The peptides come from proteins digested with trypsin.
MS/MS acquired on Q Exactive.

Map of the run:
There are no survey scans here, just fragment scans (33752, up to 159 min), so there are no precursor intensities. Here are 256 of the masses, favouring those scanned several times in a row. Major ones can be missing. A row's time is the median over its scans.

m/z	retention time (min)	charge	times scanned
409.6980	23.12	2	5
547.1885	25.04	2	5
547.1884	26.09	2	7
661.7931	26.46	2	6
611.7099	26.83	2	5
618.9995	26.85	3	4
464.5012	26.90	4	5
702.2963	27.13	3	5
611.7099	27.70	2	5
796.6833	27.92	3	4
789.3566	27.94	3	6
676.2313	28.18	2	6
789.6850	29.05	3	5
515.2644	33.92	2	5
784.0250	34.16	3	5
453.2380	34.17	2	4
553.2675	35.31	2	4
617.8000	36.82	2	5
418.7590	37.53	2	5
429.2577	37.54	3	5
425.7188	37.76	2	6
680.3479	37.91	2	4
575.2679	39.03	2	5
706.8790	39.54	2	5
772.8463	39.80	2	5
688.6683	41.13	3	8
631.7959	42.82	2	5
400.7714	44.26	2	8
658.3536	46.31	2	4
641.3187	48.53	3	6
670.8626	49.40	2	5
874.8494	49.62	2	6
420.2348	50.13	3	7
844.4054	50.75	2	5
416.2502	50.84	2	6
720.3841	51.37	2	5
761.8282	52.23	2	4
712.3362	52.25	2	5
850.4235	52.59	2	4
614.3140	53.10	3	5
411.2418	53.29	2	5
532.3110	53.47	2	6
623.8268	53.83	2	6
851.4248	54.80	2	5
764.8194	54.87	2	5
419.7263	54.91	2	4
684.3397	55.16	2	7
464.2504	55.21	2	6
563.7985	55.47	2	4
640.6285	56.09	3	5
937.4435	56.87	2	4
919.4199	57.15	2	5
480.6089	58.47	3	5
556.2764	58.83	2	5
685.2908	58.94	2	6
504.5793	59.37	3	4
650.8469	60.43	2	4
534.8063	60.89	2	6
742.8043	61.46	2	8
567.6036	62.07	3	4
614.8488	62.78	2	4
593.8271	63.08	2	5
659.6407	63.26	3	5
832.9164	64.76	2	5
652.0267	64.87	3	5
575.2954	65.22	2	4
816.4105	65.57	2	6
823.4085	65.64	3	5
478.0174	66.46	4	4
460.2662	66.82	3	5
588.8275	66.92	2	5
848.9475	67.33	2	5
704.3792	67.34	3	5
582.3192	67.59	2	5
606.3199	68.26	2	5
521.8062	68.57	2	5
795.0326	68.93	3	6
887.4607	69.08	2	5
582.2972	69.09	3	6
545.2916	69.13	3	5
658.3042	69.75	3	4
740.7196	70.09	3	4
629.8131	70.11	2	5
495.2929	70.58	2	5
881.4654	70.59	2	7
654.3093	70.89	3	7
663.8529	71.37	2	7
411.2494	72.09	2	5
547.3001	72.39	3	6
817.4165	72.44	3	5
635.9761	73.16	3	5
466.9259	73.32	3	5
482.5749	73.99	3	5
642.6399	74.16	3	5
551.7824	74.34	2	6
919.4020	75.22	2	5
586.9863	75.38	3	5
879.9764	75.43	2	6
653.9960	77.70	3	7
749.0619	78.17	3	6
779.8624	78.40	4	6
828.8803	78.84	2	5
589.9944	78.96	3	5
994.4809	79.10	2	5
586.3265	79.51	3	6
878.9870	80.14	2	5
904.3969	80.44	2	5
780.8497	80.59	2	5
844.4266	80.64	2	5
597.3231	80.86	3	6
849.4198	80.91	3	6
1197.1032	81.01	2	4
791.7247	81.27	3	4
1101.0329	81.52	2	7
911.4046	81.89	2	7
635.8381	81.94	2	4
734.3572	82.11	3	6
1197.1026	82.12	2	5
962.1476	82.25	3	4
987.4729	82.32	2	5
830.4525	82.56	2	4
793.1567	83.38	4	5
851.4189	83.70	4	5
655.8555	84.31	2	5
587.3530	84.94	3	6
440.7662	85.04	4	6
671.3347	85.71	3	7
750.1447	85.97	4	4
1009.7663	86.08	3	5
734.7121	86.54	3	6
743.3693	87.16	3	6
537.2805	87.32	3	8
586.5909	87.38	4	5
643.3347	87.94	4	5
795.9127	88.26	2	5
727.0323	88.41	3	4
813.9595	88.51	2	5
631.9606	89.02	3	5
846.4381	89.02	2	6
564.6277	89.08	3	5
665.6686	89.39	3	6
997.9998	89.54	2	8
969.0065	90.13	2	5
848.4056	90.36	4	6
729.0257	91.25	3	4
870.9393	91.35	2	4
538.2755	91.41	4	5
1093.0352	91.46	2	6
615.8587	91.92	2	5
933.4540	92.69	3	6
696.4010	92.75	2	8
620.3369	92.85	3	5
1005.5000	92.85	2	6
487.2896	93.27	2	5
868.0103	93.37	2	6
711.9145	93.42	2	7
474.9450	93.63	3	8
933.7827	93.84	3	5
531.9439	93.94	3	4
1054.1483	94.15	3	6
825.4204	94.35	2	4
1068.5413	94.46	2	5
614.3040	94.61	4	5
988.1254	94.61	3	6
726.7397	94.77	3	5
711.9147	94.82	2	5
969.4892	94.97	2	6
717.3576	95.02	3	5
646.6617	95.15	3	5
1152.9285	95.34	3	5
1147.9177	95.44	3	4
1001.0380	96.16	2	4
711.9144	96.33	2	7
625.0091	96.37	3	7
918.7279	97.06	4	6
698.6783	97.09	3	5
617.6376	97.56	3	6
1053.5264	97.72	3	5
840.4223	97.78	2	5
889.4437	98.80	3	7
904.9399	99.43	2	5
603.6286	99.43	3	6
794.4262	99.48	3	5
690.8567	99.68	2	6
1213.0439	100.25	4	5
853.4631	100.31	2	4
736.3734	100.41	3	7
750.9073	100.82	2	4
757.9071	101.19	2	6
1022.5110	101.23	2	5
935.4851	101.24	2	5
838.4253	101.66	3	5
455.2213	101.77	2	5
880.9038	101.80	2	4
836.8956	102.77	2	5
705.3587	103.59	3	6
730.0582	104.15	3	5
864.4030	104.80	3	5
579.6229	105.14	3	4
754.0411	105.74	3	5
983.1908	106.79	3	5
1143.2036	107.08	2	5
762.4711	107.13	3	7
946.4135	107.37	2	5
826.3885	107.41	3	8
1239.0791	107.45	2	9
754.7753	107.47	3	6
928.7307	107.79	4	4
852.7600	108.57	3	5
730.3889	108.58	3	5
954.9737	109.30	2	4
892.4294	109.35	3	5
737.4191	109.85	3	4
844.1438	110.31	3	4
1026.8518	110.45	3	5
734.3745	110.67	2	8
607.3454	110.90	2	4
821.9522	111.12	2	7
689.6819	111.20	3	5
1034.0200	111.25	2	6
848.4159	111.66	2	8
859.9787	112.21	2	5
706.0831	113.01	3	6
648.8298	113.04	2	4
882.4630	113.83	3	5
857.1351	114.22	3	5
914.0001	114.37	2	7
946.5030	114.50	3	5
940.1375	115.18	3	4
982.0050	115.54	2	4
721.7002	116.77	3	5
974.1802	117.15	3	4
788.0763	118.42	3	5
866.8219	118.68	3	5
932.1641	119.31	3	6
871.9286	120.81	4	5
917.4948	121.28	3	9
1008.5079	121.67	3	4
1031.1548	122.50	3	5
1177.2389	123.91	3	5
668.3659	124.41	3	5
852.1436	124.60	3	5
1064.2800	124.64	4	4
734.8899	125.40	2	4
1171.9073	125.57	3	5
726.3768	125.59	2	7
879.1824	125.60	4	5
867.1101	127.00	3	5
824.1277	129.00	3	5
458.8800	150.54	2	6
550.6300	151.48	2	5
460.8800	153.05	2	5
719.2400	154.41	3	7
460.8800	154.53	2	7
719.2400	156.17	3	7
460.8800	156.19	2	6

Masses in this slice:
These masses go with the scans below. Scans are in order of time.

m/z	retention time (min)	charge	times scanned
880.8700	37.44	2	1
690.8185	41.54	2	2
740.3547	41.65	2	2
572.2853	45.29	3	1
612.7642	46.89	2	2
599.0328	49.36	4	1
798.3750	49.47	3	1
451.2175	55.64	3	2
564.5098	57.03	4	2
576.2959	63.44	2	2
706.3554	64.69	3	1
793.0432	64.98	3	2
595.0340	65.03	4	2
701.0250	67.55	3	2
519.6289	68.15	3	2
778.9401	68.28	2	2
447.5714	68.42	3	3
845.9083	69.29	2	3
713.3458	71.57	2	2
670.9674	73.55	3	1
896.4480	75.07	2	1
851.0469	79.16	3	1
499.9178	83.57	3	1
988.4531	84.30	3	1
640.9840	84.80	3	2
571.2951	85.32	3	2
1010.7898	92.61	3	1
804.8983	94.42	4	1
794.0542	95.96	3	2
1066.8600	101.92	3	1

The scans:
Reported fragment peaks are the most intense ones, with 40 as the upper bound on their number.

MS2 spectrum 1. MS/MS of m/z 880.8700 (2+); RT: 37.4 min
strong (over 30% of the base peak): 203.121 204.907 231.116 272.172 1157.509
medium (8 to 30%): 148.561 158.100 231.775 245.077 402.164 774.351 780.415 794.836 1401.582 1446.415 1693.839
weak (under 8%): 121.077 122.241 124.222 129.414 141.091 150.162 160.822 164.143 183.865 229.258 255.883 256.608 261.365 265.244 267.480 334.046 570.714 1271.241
Rank 1: MVEDEPNTEEEGEPR, 90%
Fragment assignments:
- y10, 1157.509
- a2, 203.121
- y2, 272.172
- b2, 231.116
- int ED, 245.077
- y12, 1401.582

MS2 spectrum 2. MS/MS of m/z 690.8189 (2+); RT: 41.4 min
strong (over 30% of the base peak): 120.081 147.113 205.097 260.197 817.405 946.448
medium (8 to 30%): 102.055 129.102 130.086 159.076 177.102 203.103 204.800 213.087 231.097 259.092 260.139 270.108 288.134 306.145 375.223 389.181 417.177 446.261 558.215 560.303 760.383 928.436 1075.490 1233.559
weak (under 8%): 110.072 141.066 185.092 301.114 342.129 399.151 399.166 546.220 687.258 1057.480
Rank 1: FGTEEGAENADIK, 99%
Fragment assignments:
- immonium F, 120.081
- y8, 817.405
- b2, 205.097
- y2, 260.197
- y9, 946.448
- y1, 147.113
- int TE-CO, 203.103
- b3, 306.145
- int TE, 231.097
- y1-H2O, 129.102
- b3-H2O, 288.134
- int TE-H2O, 213.087
- y10, 1075.490
- b4-H2O, 417.177
- y1-NH3, 130.086
- y5, 560.303
- int GT, 159.076
- y3, 375.223
- a2, 177.102
- y12, 1233.559
- y7, 760.383
- y9-H2O, 928.436
- y4, 446.261
- immonium E, 102.055
- int EE, 259.092
- int GT-H2O, 141.066
- b5-H2O, 546.220
- y10-H2O, 1057.480
- int NAD, 301.114

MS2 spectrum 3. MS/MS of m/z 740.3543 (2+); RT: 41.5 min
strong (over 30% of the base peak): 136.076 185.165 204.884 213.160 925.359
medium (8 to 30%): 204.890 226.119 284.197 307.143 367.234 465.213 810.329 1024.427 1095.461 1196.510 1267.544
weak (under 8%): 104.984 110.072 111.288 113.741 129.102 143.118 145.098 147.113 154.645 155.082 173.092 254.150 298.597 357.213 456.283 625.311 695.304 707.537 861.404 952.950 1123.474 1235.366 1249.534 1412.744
Rank 1: LVATAVDDTESAC[Carbamidomethyl]K, 99%
Fragment assignments:
- a2, 185.165
- b2, 213.160
- y8, 925.359
- y9, 1024.427
- y10, 1095.461
- y12, 1267.544
- b3, 284.197
- y11, 1196.510
- b4-H2O, 367.234
- y4, 465.213
- y7, 810.329
- y2, 307.143
- int AT, 173.092
- y6, 695.304
- b5, 456.283
- y1-H2O, 129.102
- int AT-CO, 145.098
- y1, 147.113
- y12-H2O, 1249.534
- int AT-H2O, 155.082

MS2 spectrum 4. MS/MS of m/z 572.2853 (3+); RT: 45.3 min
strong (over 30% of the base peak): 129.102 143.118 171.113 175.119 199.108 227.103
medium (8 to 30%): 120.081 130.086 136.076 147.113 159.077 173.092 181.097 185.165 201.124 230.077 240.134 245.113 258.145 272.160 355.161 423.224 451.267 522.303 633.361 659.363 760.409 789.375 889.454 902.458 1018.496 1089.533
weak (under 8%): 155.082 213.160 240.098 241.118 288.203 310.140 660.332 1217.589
Rank 1: VATPEQAEETHAYIR, 99%
Fragment assignments:
- b2, 171.113
- a2, 143.118
- int TP, 199.108
- int PE, 227.103
- y1, 175.119
- y4, 522.303
- y9, 1089.533
- y8, 1018.496
- int PEQ, 355.161
- y7, 889.454
- y3, 451.267
- y5, 659.363
- int AT, 173.092
- immonium Y, 136.076
- y6, 760.409
- int TP-H2O, 181.097
- b3, 272.160
- y2, 288.203
- y10, 1217.589
- int AT-H2O, 155.082

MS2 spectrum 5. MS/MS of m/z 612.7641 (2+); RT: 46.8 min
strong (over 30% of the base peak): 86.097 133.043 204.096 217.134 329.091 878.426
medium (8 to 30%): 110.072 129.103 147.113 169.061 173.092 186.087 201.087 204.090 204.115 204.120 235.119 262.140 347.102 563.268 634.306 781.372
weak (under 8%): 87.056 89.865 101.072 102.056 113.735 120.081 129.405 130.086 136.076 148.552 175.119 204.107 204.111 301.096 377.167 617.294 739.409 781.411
Rank 1: EGC[Carbamidomethyl]PFASVDDK, 99%
Fragment assignments:
- immonium C(cam), 133.043
- y8, 878.426
- b3-H2O, 329.091
- b2-H2O, 169.061
- y6, 634.306
- y5, 563.268
- y1, 147.113
- y2, 262.140
- b3, 347.102
- y7, 781.372
- y1-H2O, 129.103
- a1, 102.056
- int PFASVD, 617.294
- y3, 377.167
- y1-NH3, 130.086
- immonium F, 120.081

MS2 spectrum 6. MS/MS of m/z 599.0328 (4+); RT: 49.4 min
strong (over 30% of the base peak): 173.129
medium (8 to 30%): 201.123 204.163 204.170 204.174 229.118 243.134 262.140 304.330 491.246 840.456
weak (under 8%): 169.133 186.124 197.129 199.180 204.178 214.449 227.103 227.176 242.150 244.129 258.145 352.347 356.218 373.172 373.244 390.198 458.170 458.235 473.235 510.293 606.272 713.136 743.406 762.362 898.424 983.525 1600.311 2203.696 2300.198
Rank 1: SLEPM[Oxidation]RDLIRDEC[Carbamidomethyl]GVDTQDK, 90%
Fragment assignments:
- a2, 173.129
- b2, 201.123
- y2, 262.140
- y4, 491.246
- int LE, 243.134
- int DL, 229.118
- int LI, 227.176
- int LI-CO, 199.180
- y5, 606.272
- y3-NH3, 373.172
- y3, 390.198
- y4-H2O, 473.235
- y2-H2O, 244.129
- y7, 762.362
- int EP, 227.103

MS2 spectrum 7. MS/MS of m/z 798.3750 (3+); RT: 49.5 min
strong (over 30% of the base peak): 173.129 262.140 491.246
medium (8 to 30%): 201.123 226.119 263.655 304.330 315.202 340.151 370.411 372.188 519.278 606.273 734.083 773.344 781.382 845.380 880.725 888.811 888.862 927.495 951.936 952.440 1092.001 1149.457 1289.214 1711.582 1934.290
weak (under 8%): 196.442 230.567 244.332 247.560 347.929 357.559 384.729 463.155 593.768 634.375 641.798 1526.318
Same neutral mass as scan 6, at another charge and at about the same time. Shared peaks include that scan's b2, y2, y4 and y5.
Rank 1: SLEPM[Oxidation]RDLIRDEC[Carbamidomethyl]GVDTQDK, 90%
Fragment assignments:
- y2, 262.140
- y4, 491.246
- a2, 173.129
- b2, 201.123
- b7-CH4SO, 781.382
- b16++ isotope, 952.440
- y5, 606.273
- y3-H2O, 372.188
- b16++, 951.936
- b7, 845.380

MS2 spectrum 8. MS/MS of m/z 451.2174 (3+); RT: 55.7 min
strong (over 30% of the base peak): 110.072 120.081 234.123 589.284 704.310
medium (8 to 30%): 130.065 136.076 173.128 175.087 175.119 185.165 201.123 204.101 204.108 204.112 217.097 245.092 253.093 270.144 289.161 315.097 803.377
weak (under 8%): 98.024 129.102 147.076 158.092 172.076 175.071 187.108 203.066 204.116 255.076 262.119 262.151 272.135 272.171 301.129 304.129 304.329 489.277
Rank 1: NFSSLVDHYNR, 99%
Fragment assignments:
- immonium F, 120.081
- a2, 234.123
- y4, 589.284
- y5, 704.310
- immonium H, 110.072
- int SL-CO, 173.128
- y1, 175.119
- y6, 803.377
- b2-NH3, 245.092
- immonium Y, 136.076
- int SL, 201.123
- y2, 289.161
- int DH, 253.093
- int SS, 175.071
- int SS-CO, 147.076
- int HY, 301.129
- b2, 262.119
- y2-NH3, 272.135
- y1-NH3, 158.092

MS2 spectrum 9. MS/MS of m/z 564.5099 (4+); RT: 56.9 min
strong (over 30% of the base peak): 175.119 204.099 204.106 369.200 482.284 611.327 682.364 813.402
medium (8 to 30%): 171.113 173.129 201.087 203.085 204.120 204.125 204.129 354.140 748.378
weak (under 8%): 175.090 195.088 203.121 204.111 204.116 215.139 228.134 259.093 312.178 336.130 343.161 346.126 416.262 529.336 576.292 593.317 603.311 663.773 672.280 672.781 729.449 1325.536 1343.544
Rank 1: ESHTFAHTSSEEVMAELGHR, 90%
Fragment assignments:
- y3, 369.200
- y4, 482.284
- y6, 682.364
- y5, 611.327
- y1, 175.119
- y7, 813.402
- int AE, 201.087
- int LG, 171.113
- int MA, 203.085
- b3, 354.140
- b3-H2O, 336.130
- b12, 1343.544
- b12-H2O, 1325.536
- int GH, 195.088
- y5-H2O, 593.317
- int EE, 259.093
- int SEE, 346.126
- y2, 312.178
- b12++ isotope, 672.781
- int MA-CO, 175.090
- b12++, 672.280

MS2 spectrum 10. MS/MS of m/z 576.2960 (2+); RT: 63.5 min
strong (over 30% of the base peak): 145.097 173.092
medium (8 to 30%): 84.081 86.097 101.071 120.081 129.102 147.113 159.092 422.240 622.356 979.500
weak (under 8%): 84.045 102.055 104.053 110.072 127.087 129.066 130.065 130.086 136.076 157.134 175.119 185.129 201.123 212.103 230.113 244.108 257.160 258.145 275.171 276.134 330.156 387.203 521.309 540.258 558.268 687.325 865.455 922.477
Rank 1: TAGGGWTVFQK, 99%
Fragment assignments:
- a2, 145.097
- b2, 173.092
- immonium Q, 101.071
- y3, 422.240
- y9, 979.500
- immonium F, 120.081
- y1, 147.113
- y1-H2O, 129.102
- y5, 622.356
- immonium K-NH3, 84.081
- immonium W, 159.092
- y2-NH3, 258.145
- immonium Q-NH3, 84.045
- y1-NH3, 130.086
- int FQ, 276.134
- y2, 275.171
- y4, 521.309
- b3, 230.113
- int AG, 129.066
- y7, 865.455
- y2-H2O, 257.160
- int TV, 201.123
- y8, 922.477
- b3-H2O, 212.103
- int GW, 244.108
- int WTV, 387.203

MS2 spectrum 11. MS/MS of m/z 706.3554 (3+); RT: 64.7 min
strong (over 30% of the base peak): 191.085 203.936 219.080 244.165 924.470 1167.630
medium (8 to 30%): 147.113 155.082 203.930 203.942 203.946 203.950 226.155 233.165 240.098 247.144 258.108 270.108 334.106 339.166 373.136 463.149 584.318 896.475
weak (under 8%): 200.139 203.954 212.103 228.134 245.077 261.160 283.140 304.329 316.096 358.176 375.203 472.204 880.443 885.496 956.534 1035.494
Rank 1: M[Oxidation]ADEQVFIPNAGMRPTVPK, 90%
Fragment assignments:
- y11, 1167.630
- y2, 244.165
- a2, 191.085
- b2, 219.080
- y1, 147.113
- int DEQ, 373.136
- b4, 463.149
- y2-H2O, 226.155
- b3, 334.106
- int EQ, 258.108
- b2-CH4SO, 155.082
- b3-CH4SO, 270.108
- y11++, 584.318
- int VF, 247.144
- int FI-CO, 233.165
- int EQ-H2O, 240.098
- int PN, 212.103
- int DE, 245.077
- int QV-CO, 200.139
- int DEQV, 472.204
- y9, 956.534
- b3-H2O, 316.096
- int QVF, 375.203
- y8, 885.496
- int QV, 228.134
- int PNA, 283.140
- int FI, 261.160

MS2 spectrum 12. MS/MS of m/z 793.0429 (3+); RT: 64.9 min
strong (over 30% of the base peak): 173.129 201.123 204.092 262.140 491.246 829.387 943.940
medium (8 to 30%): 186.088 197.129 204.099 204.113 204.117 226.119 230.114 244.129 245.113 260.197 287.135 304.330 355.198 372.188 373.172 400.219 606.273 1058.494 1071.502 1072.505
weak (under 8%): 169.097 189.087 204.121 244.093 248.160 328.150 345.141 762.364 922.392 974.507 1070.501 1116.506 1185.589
Compared with scan 6, this peptide measures about 16.00 Da lighter. Recurring here: that scan's b2, y2, y4, y5 and y7.
Rank 1: SLEPMRDLIRDEC[Carbamidomethyl]GVDTQDK, 90%
Fragment assignments:
- y2, 262.140
- a2, 173.129
- y4, 491.246
- b2, 201.123
- b16++, 943.940
- b7, 829.387
- y3-H2O, 372.188
- y2-H2O, 244.129
- b18++, 1058.494
- y5, 606.273
- y3-NH3, 373.172
- y2-NH3, 245.113
- int TQ, 230.114
- y7, 762.364
- int QD, 244.093
- int DTQ, 345.141
- y8, 922.392

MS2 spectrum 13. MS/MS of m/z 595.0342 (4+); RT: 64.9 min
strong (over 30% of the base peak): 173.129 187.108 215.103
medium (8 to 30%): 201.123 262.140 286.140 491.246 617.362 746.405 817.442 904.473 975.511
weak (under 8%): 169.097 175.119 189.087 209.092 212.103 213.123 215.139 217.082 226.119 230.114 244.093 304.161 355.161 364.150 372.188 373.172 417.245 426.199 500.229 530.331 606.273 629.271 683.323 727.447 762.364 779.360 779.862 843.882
Same neutral mass as scan 12, at another charge and at about the same time. The peaks in common include scan 12's b2, y2, y4, y5 and y7.
Rank 1: SLEPMRDLIRDEC[Carbamidomethyl]GVDTQDK, 90%
Fragment assignments:
- a2, 173.129
- b2, 201.123
- y2, 262.140
- y4, 491.246
- y5, 606.273
- y3-NH3, 373.172
- int TQ-H2O, 212.103
- int DT, 217.082
- y3-H2O, 372.188
- int DT-CO, 189.087
- y17+++, 683.323
- int QD, 244.093
- int PMRD, 500.229
- y7, 762.364
- int TQ, 230.114
Looks chimeric with: DVASAESLLER (2+, m/z 595.31): y1 175.119, b2 215.103, b3 286.140, y2 304.161, y3 417.245, y4 530.331, y5 617.362, y6 746.405, y7 817.442, y8 904.473, y9 975.511

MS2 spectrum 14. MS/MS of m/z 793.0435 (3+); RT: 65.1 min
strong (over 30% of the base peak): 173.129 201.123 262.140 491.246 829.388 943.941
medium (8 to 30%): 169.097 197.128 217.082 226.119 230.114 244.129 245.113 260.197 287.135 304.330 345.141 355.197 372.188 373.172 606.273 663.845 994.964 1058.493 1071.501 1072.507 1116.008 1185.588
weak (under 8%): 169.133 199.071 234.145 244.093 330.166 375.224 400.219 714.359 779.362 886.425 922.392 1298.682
Same neutral mass as scan 13, at another charge and at about the same time. Recurring here: that scan's b2, y2, y4 and y5.
Rank 1: SLEPMRDLIRDEC[Carbamidomethyl]GVDTQDK, 99%
Fragment assignments:
- y2, 262.140
- a2, 173.129
- y4, 491.246
- b2, 201.123
- b16++, 943.941
- b7, 829.388
- y3-NH3, 373.172
- b19++, 1116.008
- y2-H2O, 244.129
- y2-NH3, 245.113
- int DTQ, 345.141
- y3-H2O, 372.188
- int DT, 217.082
- b18++, 1058.493
- int TQ, 230.114
- y5, 606.273
- b11++, 663.845
- int DT-H2O, 199.071
- y8, 922.392
- b15++, 886.425
- b3, 330.166
- b6, 714.359
- int QD, 244.093

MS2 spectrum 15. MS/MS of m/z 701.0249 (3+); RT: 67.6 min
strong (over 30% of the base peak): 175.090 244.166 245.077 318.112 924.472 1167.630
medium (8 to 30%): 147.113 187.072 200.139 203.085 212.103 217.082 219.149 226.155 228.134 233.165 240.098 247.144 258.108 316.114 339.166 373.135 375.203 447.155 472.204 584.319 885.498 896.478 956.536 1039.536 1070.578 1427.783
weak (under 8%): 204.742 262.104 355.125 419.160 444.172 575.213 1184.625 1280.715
Relative to scan 11, this peptide measures about 15.99 Da lighter. The peaks in common include scan 11's y1, y2, y8, y9, y11 and y11++. Moved by the same mass: that scan's b2 to 203.085, b3 to 318.112, b4 to 447.155.
Rank 1: MADEQVFIPNAGMRPTVPK, 99%
Fragment assignments:
- y11, 1167.630
- y2, 244.166
- a2, 175.090
- b3, 318.112
- int DE, 245.077
- y11++, 584.319
- b2, 203.085
- int VF, 247.144
- int DEQ, 373.135
- y2-H2O, 226.155
- int EQ, 258.108
- int QV, 228.134
- int PN, 212.103
- int EQ-H2O, 240.098
- y1, 147.113
- int QVF, 375.203
- int DE-CO, 217.082
- y9, 956.536
- int VF-CO, 219.149
- int DEQV, 472.204
- y8, 885.498
- y10, 1070.578
- int QV-CO, 200.139
- b4, 447.155
- y13, 1427.783
- int AD, 187.072
- int ADE, 316.114
- b5, 575.213
- a4, 419.160
- y12, 1280.715
- int ADEQ, 444.172
- int DEQ-H2O, 355.125

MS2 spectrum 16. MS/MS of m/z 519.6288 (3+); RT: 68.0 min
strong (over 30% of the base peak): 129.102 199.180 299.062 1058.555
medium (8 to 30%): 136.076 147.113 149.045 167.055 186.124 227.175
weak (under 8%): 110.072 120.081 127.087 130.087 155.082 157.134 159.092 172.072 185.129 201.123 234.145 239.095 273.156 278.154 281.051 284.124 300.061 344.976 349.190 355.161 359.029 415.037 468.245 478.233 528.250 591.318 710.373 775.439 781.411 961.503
Rank 1: LISGKPGEAIIEAMK, 99%
Fragment assignments:
- y1-H2O, 129.102
- a2, 199.180
- y10, 1058.555
- y1, 147.113
- b2, 227.175
- y5, 591.318
- int SGK, 273.156
- int PGEA, 355.161
- int PGEAI, 468.245
- y1-NH3, 130.087
- y9, 961.503
- y2, 278.154
- y4, 478.233
- int PGE, 284.124
- y3, 349.190
- y7, 775.439

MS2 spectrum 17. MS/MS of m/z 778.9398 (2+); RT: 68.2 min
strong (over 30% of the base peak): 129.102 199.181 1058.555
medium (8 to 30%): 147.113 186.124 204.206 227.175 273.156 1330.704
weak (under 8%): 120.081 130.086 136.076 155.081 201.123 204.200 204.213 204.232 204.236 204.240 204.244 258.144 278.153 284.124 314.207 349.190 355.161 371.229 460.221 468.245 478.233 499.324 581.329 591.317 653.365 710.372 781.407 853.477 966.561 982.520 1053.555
Same neutral mass as scan 16, at another charge and at about the same time. Recurring here: that scan's b2, y1, y2, y3, y4, y5 and y10.
Rank 1: LISGKPGEAIIEAMK, 99%
Fragment assignments:
- y1-H2O, 129.102
- y10, 1058.555
- a2, 199.181
- int SGK, 273.156
- int GK, 186.124
- b2, 227.175
- y1, 147.113
- y13, 1330.704
- int PGEA, 355.161
- b3, 314.207
- y1-NH3, 130.086
- y2, 278.153
- y4, 478.233
- int PGEAI, 468.245
- y3, 349.190
- int IS, 201.123
- int PGEAII, 581.329
- int PGE, 284.124
- y5, 591.317
- b9, 853.477
- b5, 499.324
- b10, 966.561
- b4, 371.229
- int PG, 155.081
- int ISG, 258.144
- y4-H2O, 460.221

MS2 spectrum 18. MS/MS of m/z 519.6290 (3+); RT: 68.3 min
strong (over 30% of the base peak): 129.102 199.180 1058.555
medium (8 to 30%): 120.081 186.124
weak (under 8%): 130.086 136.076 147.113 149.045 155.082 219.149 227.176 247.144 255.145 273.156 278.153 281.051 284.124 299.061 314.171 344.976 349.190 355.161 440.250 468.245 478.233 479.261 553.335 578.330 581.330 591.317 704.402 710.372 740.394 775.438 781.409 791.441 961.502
The same neutral mass as scan 17, at another charge and at about the same time. Shared peaks include scan 17's b2, y1, y2, y3, y4, y5 and y10.
Rank 1: LISGKPGEAIIEAMK, 99%
Fragment assignments:
- y1-H2O, 129.102
- a2, 199.180
- y10, 1058.555
- y1, 147.113
- b2, 227.176
- int SGK, 273.156
- int PGEA, 355.161
- y4, 478.233
- y5, 591.317
- int PGE, 284.124
- int PGEAI, 468.245
- y9, 961.502
- y3, 349.190
- y2, 278.153
- y1-NH3, 130.086
- int PGEAII, 581.330
- int EAI, 314.171
- y6, 704.402
- y7, 775.438
- int SGK-H2O, 255.145

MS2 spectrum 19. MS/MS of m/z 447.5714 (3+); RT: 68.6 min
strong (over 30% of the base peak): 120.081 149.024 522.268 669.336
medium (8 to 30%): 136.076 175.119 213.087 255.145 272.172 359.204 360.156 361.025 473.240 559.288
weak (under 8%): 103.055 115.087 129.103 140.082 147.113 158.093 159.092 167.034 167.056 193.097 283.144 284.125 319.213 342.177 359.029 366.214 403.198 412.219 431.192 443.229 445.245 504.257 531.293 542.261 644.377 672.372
Rank 1: KAPDFIFYSPR, 99%
Fragment assignments:
- immonium F, 120.081
- y5, 669.336
- y4, 522.268
- immonium Y, 136.076
- int PDF, 360.156
- y3, 359.204
- y2-NH3, 255.145
- b5, 559.288
- int PD, 213.087
- y1, 175.119
- y2, 272.172
- int PDFI, 473.240
- b4, 412.219
- int APDF, 431.192
- y3-NH3, 342.177
- b5-NH3, 542.261
- b6, 672.372
- a5, 531.293
- y4-H2O, 504.257
- a6, 644.377
- y1-NH3, 158.093
- int APD, 284.125

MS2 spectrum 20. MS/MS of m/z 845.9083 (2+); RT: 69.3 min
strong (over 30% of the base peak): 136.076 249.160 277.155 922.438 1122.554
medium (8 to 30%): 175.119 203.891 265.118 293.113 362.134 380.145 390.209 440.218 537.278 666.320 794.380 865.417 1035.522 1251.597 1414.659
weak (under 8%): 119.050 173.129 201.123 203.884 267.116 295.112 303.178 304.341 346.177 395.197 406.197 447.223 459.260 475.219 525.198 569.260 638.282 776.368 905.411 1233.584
Rank 1: YLYESIGAQEFSQR, 99%
Fragment assignments:
- immonium Y, 136.076
- y8, 922.438
- a2, 249.160
- b2, 277.155
- y10, 1122.554
- y9, 1035.522
- int YE, 293.113
- y11, 1251.597
- y12, 1414.659
- y7, 865.417
- int YES-H2O, 362.134
- int YES, 380.145
- y6, 794.380
- int YE-CO, 265.118
- y4, 537.278
- y5, 666.320
- b3, 440.218
- y1, 175.119
- y3, 390.209
- int LYE, 406.197
- int SI-CO, 173.129
- y2, 303.178
- b5-H2O, 638.282
- y8-NH3, 905.411
- y11-H2O, 1233.584
- b4, 569.260
- int SI, 201.123
- y6-H2O, 776.368

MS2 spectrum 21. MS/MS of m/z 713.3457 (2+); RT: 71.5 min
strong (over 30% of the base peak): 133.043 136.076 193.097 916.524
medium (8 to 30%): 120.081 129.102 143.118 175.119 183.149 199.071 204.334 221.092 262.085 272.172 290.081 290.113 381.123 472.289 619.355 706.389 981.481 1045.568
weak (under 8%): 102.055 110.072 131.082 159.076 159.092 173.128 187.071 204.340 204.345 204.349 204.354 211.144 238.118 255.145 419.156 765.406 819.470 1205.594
Rank 1: GYC[Carbamidomethyl]EPISFTVPR, 99%
Fragment assignments:
- y8, 916.524
- immonium C(cam), 133.043
- immonium Y, 136.076
- a2, 193.097
- y2, 272.172
- int C[Carbamidomethyl]E, 290.081
- y6, 706.389
- y9, 1045.568
- b3, 381.123
- immonium F, 120.081
- b2, 221.092
- int C[Carbamidomethyl]E-CO, 262.085
- int PI-CO, 183.149
- y1, 175.119
- y4, 472.289
- y5, 619.355
- int PI, 211.144
- y2-NH3, 255.145
- y7, 819.470
- immonium E, 102.055
- y10, 1205.594

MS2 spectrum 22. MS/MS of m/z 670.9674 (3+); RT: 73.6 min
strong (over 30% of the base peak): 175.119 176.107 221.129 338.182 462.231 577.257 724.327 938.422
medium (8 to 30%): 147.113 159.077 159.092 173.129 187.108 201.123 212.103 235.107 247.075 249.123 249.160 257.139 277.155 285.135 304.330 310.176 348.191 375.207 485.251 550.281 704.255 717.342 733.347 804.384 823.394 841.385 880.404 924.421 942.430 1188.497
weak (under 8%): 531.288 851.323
Rank 1: TVHFPSGDTMDVFDASER, 99%
Fragment assignments:
- y6, 724.327
- y4, 462.231
- b3, 338.182
- y1, 175.119
- y5, 577.257
- y8, 938.422
- b11, 1188.497
- y7, 823.394
- b4, 485.251
- b9, 942.430
- int AS, 159.077
- int HF, 285.135
- a2, 173.129
- b8, 841.385
- b9-H2O, 924.421
- b2, 201.123
- int HF-CO, 257.139
- int MD, 247.075

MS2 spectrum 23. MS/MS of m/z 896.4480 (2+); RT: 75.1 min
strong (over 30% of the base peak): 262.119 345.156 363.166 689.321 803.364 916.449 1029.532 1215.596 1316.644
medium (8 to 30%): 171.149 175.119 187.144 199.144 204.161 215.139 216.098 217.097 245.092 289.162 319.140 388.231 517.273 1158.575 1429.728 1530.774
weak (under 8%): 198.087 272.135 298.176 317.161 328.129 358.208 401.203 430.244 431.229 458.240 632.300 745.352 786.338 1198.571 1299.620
Rank 1: FNTLTGELLNGDEVNR, 99%
Fragment assignments:
- y12, 1316.644
- y11, 1215.596
- b2, 262.119
- y7, 803.364
- b3, 363.166
- y8, 916.449
- b3-H2O, 345.156
- y9, 1029.532
- y6, 689.321
- y4, 517.273
- y1, 175.119
- y13, 1429.728
- y10, 1158.575
- y2, 289.162
- y3, 388.231
- int TL, 215.139
- int TL-CO, 187.144
- int NT, 216.098
- b2-NH3, 245.092
- y14, 1530.774
- b4-H2O, 458.240
- y12-NH3, 1299.620
- int LTGE, 401.203
- y7-NH3, 786.338
- b7-H2O, 745.352
- int NT-H2O, 198.087
- y11-NH3, 1198.571
- y5, 632.300
- y2-NH3, 272.135

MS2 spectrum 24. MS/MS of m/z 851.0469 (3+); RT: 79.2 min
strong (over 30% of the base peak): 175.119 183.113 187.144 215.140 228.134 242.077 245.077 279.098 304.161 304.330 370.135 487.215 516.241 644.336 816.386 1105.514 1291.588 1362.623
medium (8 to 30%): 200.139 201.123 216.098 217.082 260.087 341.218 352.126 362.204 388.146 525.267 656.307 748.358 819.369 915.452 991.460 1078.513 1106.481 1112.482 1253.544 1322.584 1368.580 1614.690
Rank 1: DGSQVVGFFYEDEYVGDKPDER, 99%
Fragment assignments:
- y2, 304.161
- y5, 644.336
- int QV, 228.134
- b4-H2O, 370.135
- y7, 816.386
- y4, 516.241
- b3-H2O, 242.077
- b5, 487.215
- y1, 175.119
- int ED, 245.077
- int SQ, 216.098
- b4, 388.146
- y11, 1322.584
- b3, 260.087
- y8, 915.452
- y13, 1614.690
- int QV-CO, 200.139
- int ED-CO, 217.082
- y9, 1078.513

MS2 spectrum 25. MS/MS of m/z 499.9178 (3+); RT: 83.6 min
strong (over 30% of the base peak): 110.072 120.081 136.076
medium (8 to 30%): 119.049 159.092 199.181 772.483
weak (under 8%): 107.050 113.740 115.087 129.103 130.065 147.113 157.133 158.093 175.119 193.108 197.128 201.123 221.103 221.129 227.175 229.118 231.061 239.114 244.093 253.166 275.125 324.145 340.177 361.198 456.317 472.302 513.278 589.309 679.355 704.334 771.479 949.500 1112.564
Rank 1: no peptide assigned

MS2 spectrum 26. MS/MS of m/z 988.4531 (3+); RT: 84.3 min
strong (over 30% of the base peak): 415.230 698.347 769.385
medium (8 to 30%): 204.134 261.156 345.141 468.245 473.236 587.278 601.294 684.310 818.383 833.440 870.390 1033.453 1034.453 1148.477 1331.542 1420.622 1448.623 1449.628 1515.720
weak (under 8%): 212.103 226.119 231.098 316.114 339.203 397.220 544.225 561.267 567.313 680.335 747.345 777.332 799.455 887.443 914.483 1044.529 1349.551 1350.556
Rank 1: SRNYYWYDNSVPTFTNWAPGEPNGK, 90%
Fragment assignments:
- y7, 698.347
- y4, 415.230
- y8, 769.385
- a11, 1420.622
- b11 isotope, 1449.628
- b11, 1448.623
- b8, 1148.477
- y14, 1515.720
- b6, 870.390
- b10-H2O, 1331.542
- b5, 684.310
- b7 isotope, 1034.453
- b7, 1033.453
- y2, 204.134
- y6, 601.294
- b10 isotope, 1350.556
- y7-H2O, 680.335
- int PTFTNW, 747.345
- int PTFTN, 561.267
- y4-H2O, 397.220
- int PN, 212.103
- int APG, 226.119
- b10, 1349.551

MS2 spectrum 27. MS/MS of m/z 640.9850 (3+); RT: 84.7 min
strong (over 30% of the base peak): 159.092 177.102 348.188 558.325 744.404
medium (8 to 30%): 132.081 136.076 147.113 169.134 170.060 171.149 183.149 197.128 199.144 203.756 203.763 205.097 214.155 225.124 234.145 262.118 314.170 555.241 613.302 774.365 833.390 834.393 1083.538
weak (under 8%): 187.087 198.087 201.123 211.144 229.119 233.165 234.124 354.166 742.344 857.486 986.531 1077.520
Rank 1: none found

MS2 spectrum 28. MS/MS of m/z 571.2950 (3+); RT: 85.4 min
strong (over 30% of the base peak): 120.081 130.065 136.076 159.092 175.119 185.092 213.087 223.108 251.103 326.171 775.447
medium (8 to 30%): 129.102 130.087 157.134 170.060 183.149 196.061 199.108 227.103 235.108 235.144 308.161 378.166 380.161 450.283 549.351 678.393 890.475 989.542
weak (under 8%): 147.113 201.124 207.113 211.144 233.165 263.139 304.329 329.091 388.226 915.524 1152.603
Rank 1: DPLFSYVDPEVFKR, 99%
Fragment assignments:
- y6, 775.447
- immonium Y, 136.076
- immonium F, 120.081
- b2, 213.087
- b3, 326.171
- a2, 185.092
- int SY-CO, 223.108
- y1, 175.119
- int SY, 251.103
- y7, 890.475
- y4, 549.351
- y8, 989.542
- int YV-CO, 235.144
- y5, 678.393
- int PE, 227.103
- int PE-CO, 199.108
- y3, 450.283
- int YVD, 378.166
- int PL-CO, 183.149
- int FS, 235.108
- b3-H2O, 308.161
- int FS-CO, 207.113
- int YV, 263.139
- y6++, 388.226
- int PL, 211.144
- y9, 1152.603

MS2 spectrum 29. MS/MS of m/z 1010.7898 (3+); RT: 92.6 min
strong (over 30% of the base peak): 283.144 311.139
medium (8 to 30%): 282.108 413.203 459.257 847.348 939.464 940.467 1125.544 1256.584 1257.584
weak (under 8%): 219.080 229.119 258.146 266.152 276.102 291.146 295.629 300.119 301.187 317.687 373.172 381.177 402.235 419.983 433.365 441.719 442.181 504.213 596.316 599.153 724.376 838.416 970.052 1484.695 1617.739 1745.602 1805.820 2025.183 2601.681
Rank 1: FYMSGIDPSVESTMDIMWTNQHGTGPK selected as M+1, 90%
Fragment assignments:
- a2, 283.144
- b2, 311.139
- y9 isotope, 940.467
- y11 isotope, 1257.584
- y9, 939.464
- y11, 1256.584
- int IDPS, 413.203
- y5, 459.257
- y10, 1125.544
- int DPS-H2O, 282.108
- y8, 838.416
- y13, 1484.695
- b3, 442.181
- y3, 301.187
- y6, 596.316
- int ID, 229.119
- int MS, 219.080
- int SGID, 373.172
- int MSG, 276.102
- y4, 402.235
- y7, 724.376
- int DPS, 300.119
- int SGI, 258.146

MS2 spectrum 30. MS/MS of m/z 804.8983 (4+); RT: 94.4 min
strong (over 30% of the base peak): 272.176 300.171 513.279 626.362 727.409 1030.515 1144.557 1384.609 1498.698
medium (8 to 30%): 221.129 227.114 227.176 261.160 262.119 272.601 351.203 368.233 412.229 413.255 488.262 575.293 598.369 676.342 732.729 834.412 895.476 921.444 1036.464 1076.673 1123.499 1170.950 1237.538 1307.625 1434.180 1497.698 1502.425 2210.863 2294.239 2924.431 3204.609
Rank 1: SRPATITSTDNYLWILFNSDSSATSHGFK, 99%
Fragment assignments:
- int LW, 300.171
- int LW-CO, 272.176
- b5, 513.279
- b6, 626.362
- b7, 727.409
- y13, 1384.609
- b11, 1144.557
- b10, 1030.515
- y11, 1123.499
- y12, 1237.538
- int LF, 261.160
- y6, 676.342
- int LWI, 413.255
- y10, 1036.464
- y9, 921.444
- b12, 1307.625
- int IL, 227.176
- b4, 412.229
- y14, 1497.698
- int FN, 262.119
- y3, 351.203
- y4, 488.262
- y8, 834.412
- a6, 598.369
- y5, 575.293
- b2-NH3, 227.114

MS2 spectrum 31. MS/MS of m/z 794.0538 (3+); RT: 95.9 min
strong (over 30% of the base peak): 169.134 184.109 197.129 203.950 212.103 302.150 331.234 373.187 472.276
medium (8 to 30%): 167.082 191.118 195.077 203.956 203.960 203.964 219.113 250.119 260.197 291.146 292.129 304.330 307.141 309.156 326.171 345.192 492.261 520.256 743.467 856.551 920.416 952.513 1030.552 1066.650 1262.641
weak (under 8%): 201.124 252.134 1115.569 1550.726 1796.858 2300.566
Rank 1: NPPGFAFVEFEDLRDAEDAIK, 90%
Fragment assignments:
- a2, 184.109
- int PGF, 302.150
- b2, 212.103
- y3, 331.234
- int PGFA, 373.187
- int PGFAF, 520.256
- b2-NH3, 195.077
- y9, 1030.552
- y2, 260.197
- b3-NH3, 292.129
- b3-H2O, 291.146
- b3, 309.156
- int PPG, 252.134
- y13, 1550.726
- y15, 1796.858

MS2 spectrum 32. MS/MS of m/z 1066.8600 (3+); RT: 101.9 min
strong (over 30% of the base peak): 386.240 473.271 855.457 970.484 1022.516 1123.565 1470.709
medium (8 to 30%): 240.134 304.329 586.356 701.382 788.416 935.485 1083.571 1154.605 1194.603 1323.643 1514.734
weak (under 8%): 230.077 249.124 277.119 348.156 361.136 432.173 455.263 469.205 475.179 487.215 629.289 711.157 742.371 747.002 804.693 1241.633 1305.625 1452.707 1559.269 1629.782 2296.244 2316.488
Rank 1: VDREQ[Deamidated]LNDIASSADNVFEATSFSDLSPAAK, 50% / VDREQLNDIASSADNVFEATSFSDLSPAAK selected as M+1, 40% / anything else, 10%
The extra dalton could be deamidation or an isotope peak.
Fragment assignments (best match):
- y4, 386.240
- y10, 1022.516
- y14, 1470.709
- y5, 473.271
- y11, 1123.565
- y13, 1323.643
- y9, 935.485
- y12, 1194.603
- y8, 788.416
- y6, 586.356
- y7, 701.382
- int PAA, 240.134
- int FEA, 348.156
- int FE, 277.119
- y5-H2O, 455.263
- y14-H2O, 1452.707
- int FE-CO, 249.124
- b6, 742.371
- b5, 629.289
- int ND, 230.077
- y13-H2O, 1305.625
- int SSAD, 361.136

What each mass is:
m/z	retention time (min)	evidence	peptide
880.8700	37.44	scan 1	MVEDEPNTEEEGEPR
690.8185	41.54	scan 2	FGTEEGAENADIK
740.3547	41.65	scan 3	LVATAVDDTESAC[Carbamidomethyl]K
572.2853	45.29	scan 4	VATPEQAEETHAYIR
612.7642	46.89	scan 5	EGC[Carbamidomethyl]PFASVDDK
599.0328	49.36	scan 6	SLEPM[Oxidation]RDLIRDEC[Carbamidomethyl]GVDTQDK
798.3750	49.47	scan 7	SLEPM[Oxidation]RDLIRDEC[Carbamidomethyl]GVDTQDK
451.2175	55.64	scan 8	NFSSLVDHYNR
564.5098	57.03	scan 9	ESHTFAHTSSEEVMAELGHR
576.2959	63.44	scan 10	TAGGGWTVFQK
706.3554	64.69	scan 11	M[Oxidation]ADEQVFIPNAGMRPTVPK
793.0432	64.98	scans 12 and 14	SLEPMRDLIRDEC[Carbamidomethyl]GVDTQDK
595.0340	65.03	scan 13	SLEPMRDLIRDEC[Carbamidomethyl]GVDTQDK
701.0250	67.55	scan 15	MADEQVFIPNAGMRPTVPK
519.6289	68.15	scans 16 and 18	LISGKPGEAIIEAMK
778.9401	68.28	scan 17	LISGKPGEAIIEAMK
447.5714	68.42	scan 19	KAPDFIFYSPR
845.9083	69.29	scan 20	YLYESIGAQEFSQR
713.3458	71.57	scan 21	GYC[Carbamidomethyl]EPISFTVPR
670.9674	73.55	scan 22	TVHFPSGDTMDVFDASER
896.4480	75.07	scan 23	FNTLTGELLNGDEVNR
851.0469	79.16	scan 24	DGSQVVGFFYEDEYVGDKPDER
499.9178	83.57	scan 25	unassigned
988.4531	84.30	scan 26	SRNYYWYDNSVPTFTNWAPGEPNGK
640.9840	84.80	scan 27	unassigned
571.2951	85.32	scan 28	DPLFSYVDPEVFKR
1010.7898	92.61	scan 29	FYMSGIDPSVESTMDIMWTNQHGTGPK selected as M+1
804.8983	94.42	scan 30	SRPATITSTDNYLWILFNSDSSATSHGFK
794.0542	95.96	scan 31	NPPGFAFVEFEDLRDAEDAIK
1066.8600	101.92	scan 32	VDREQ[Deamidated]LNDIASSADNVFEATSFSDLSPAAK (uncertain)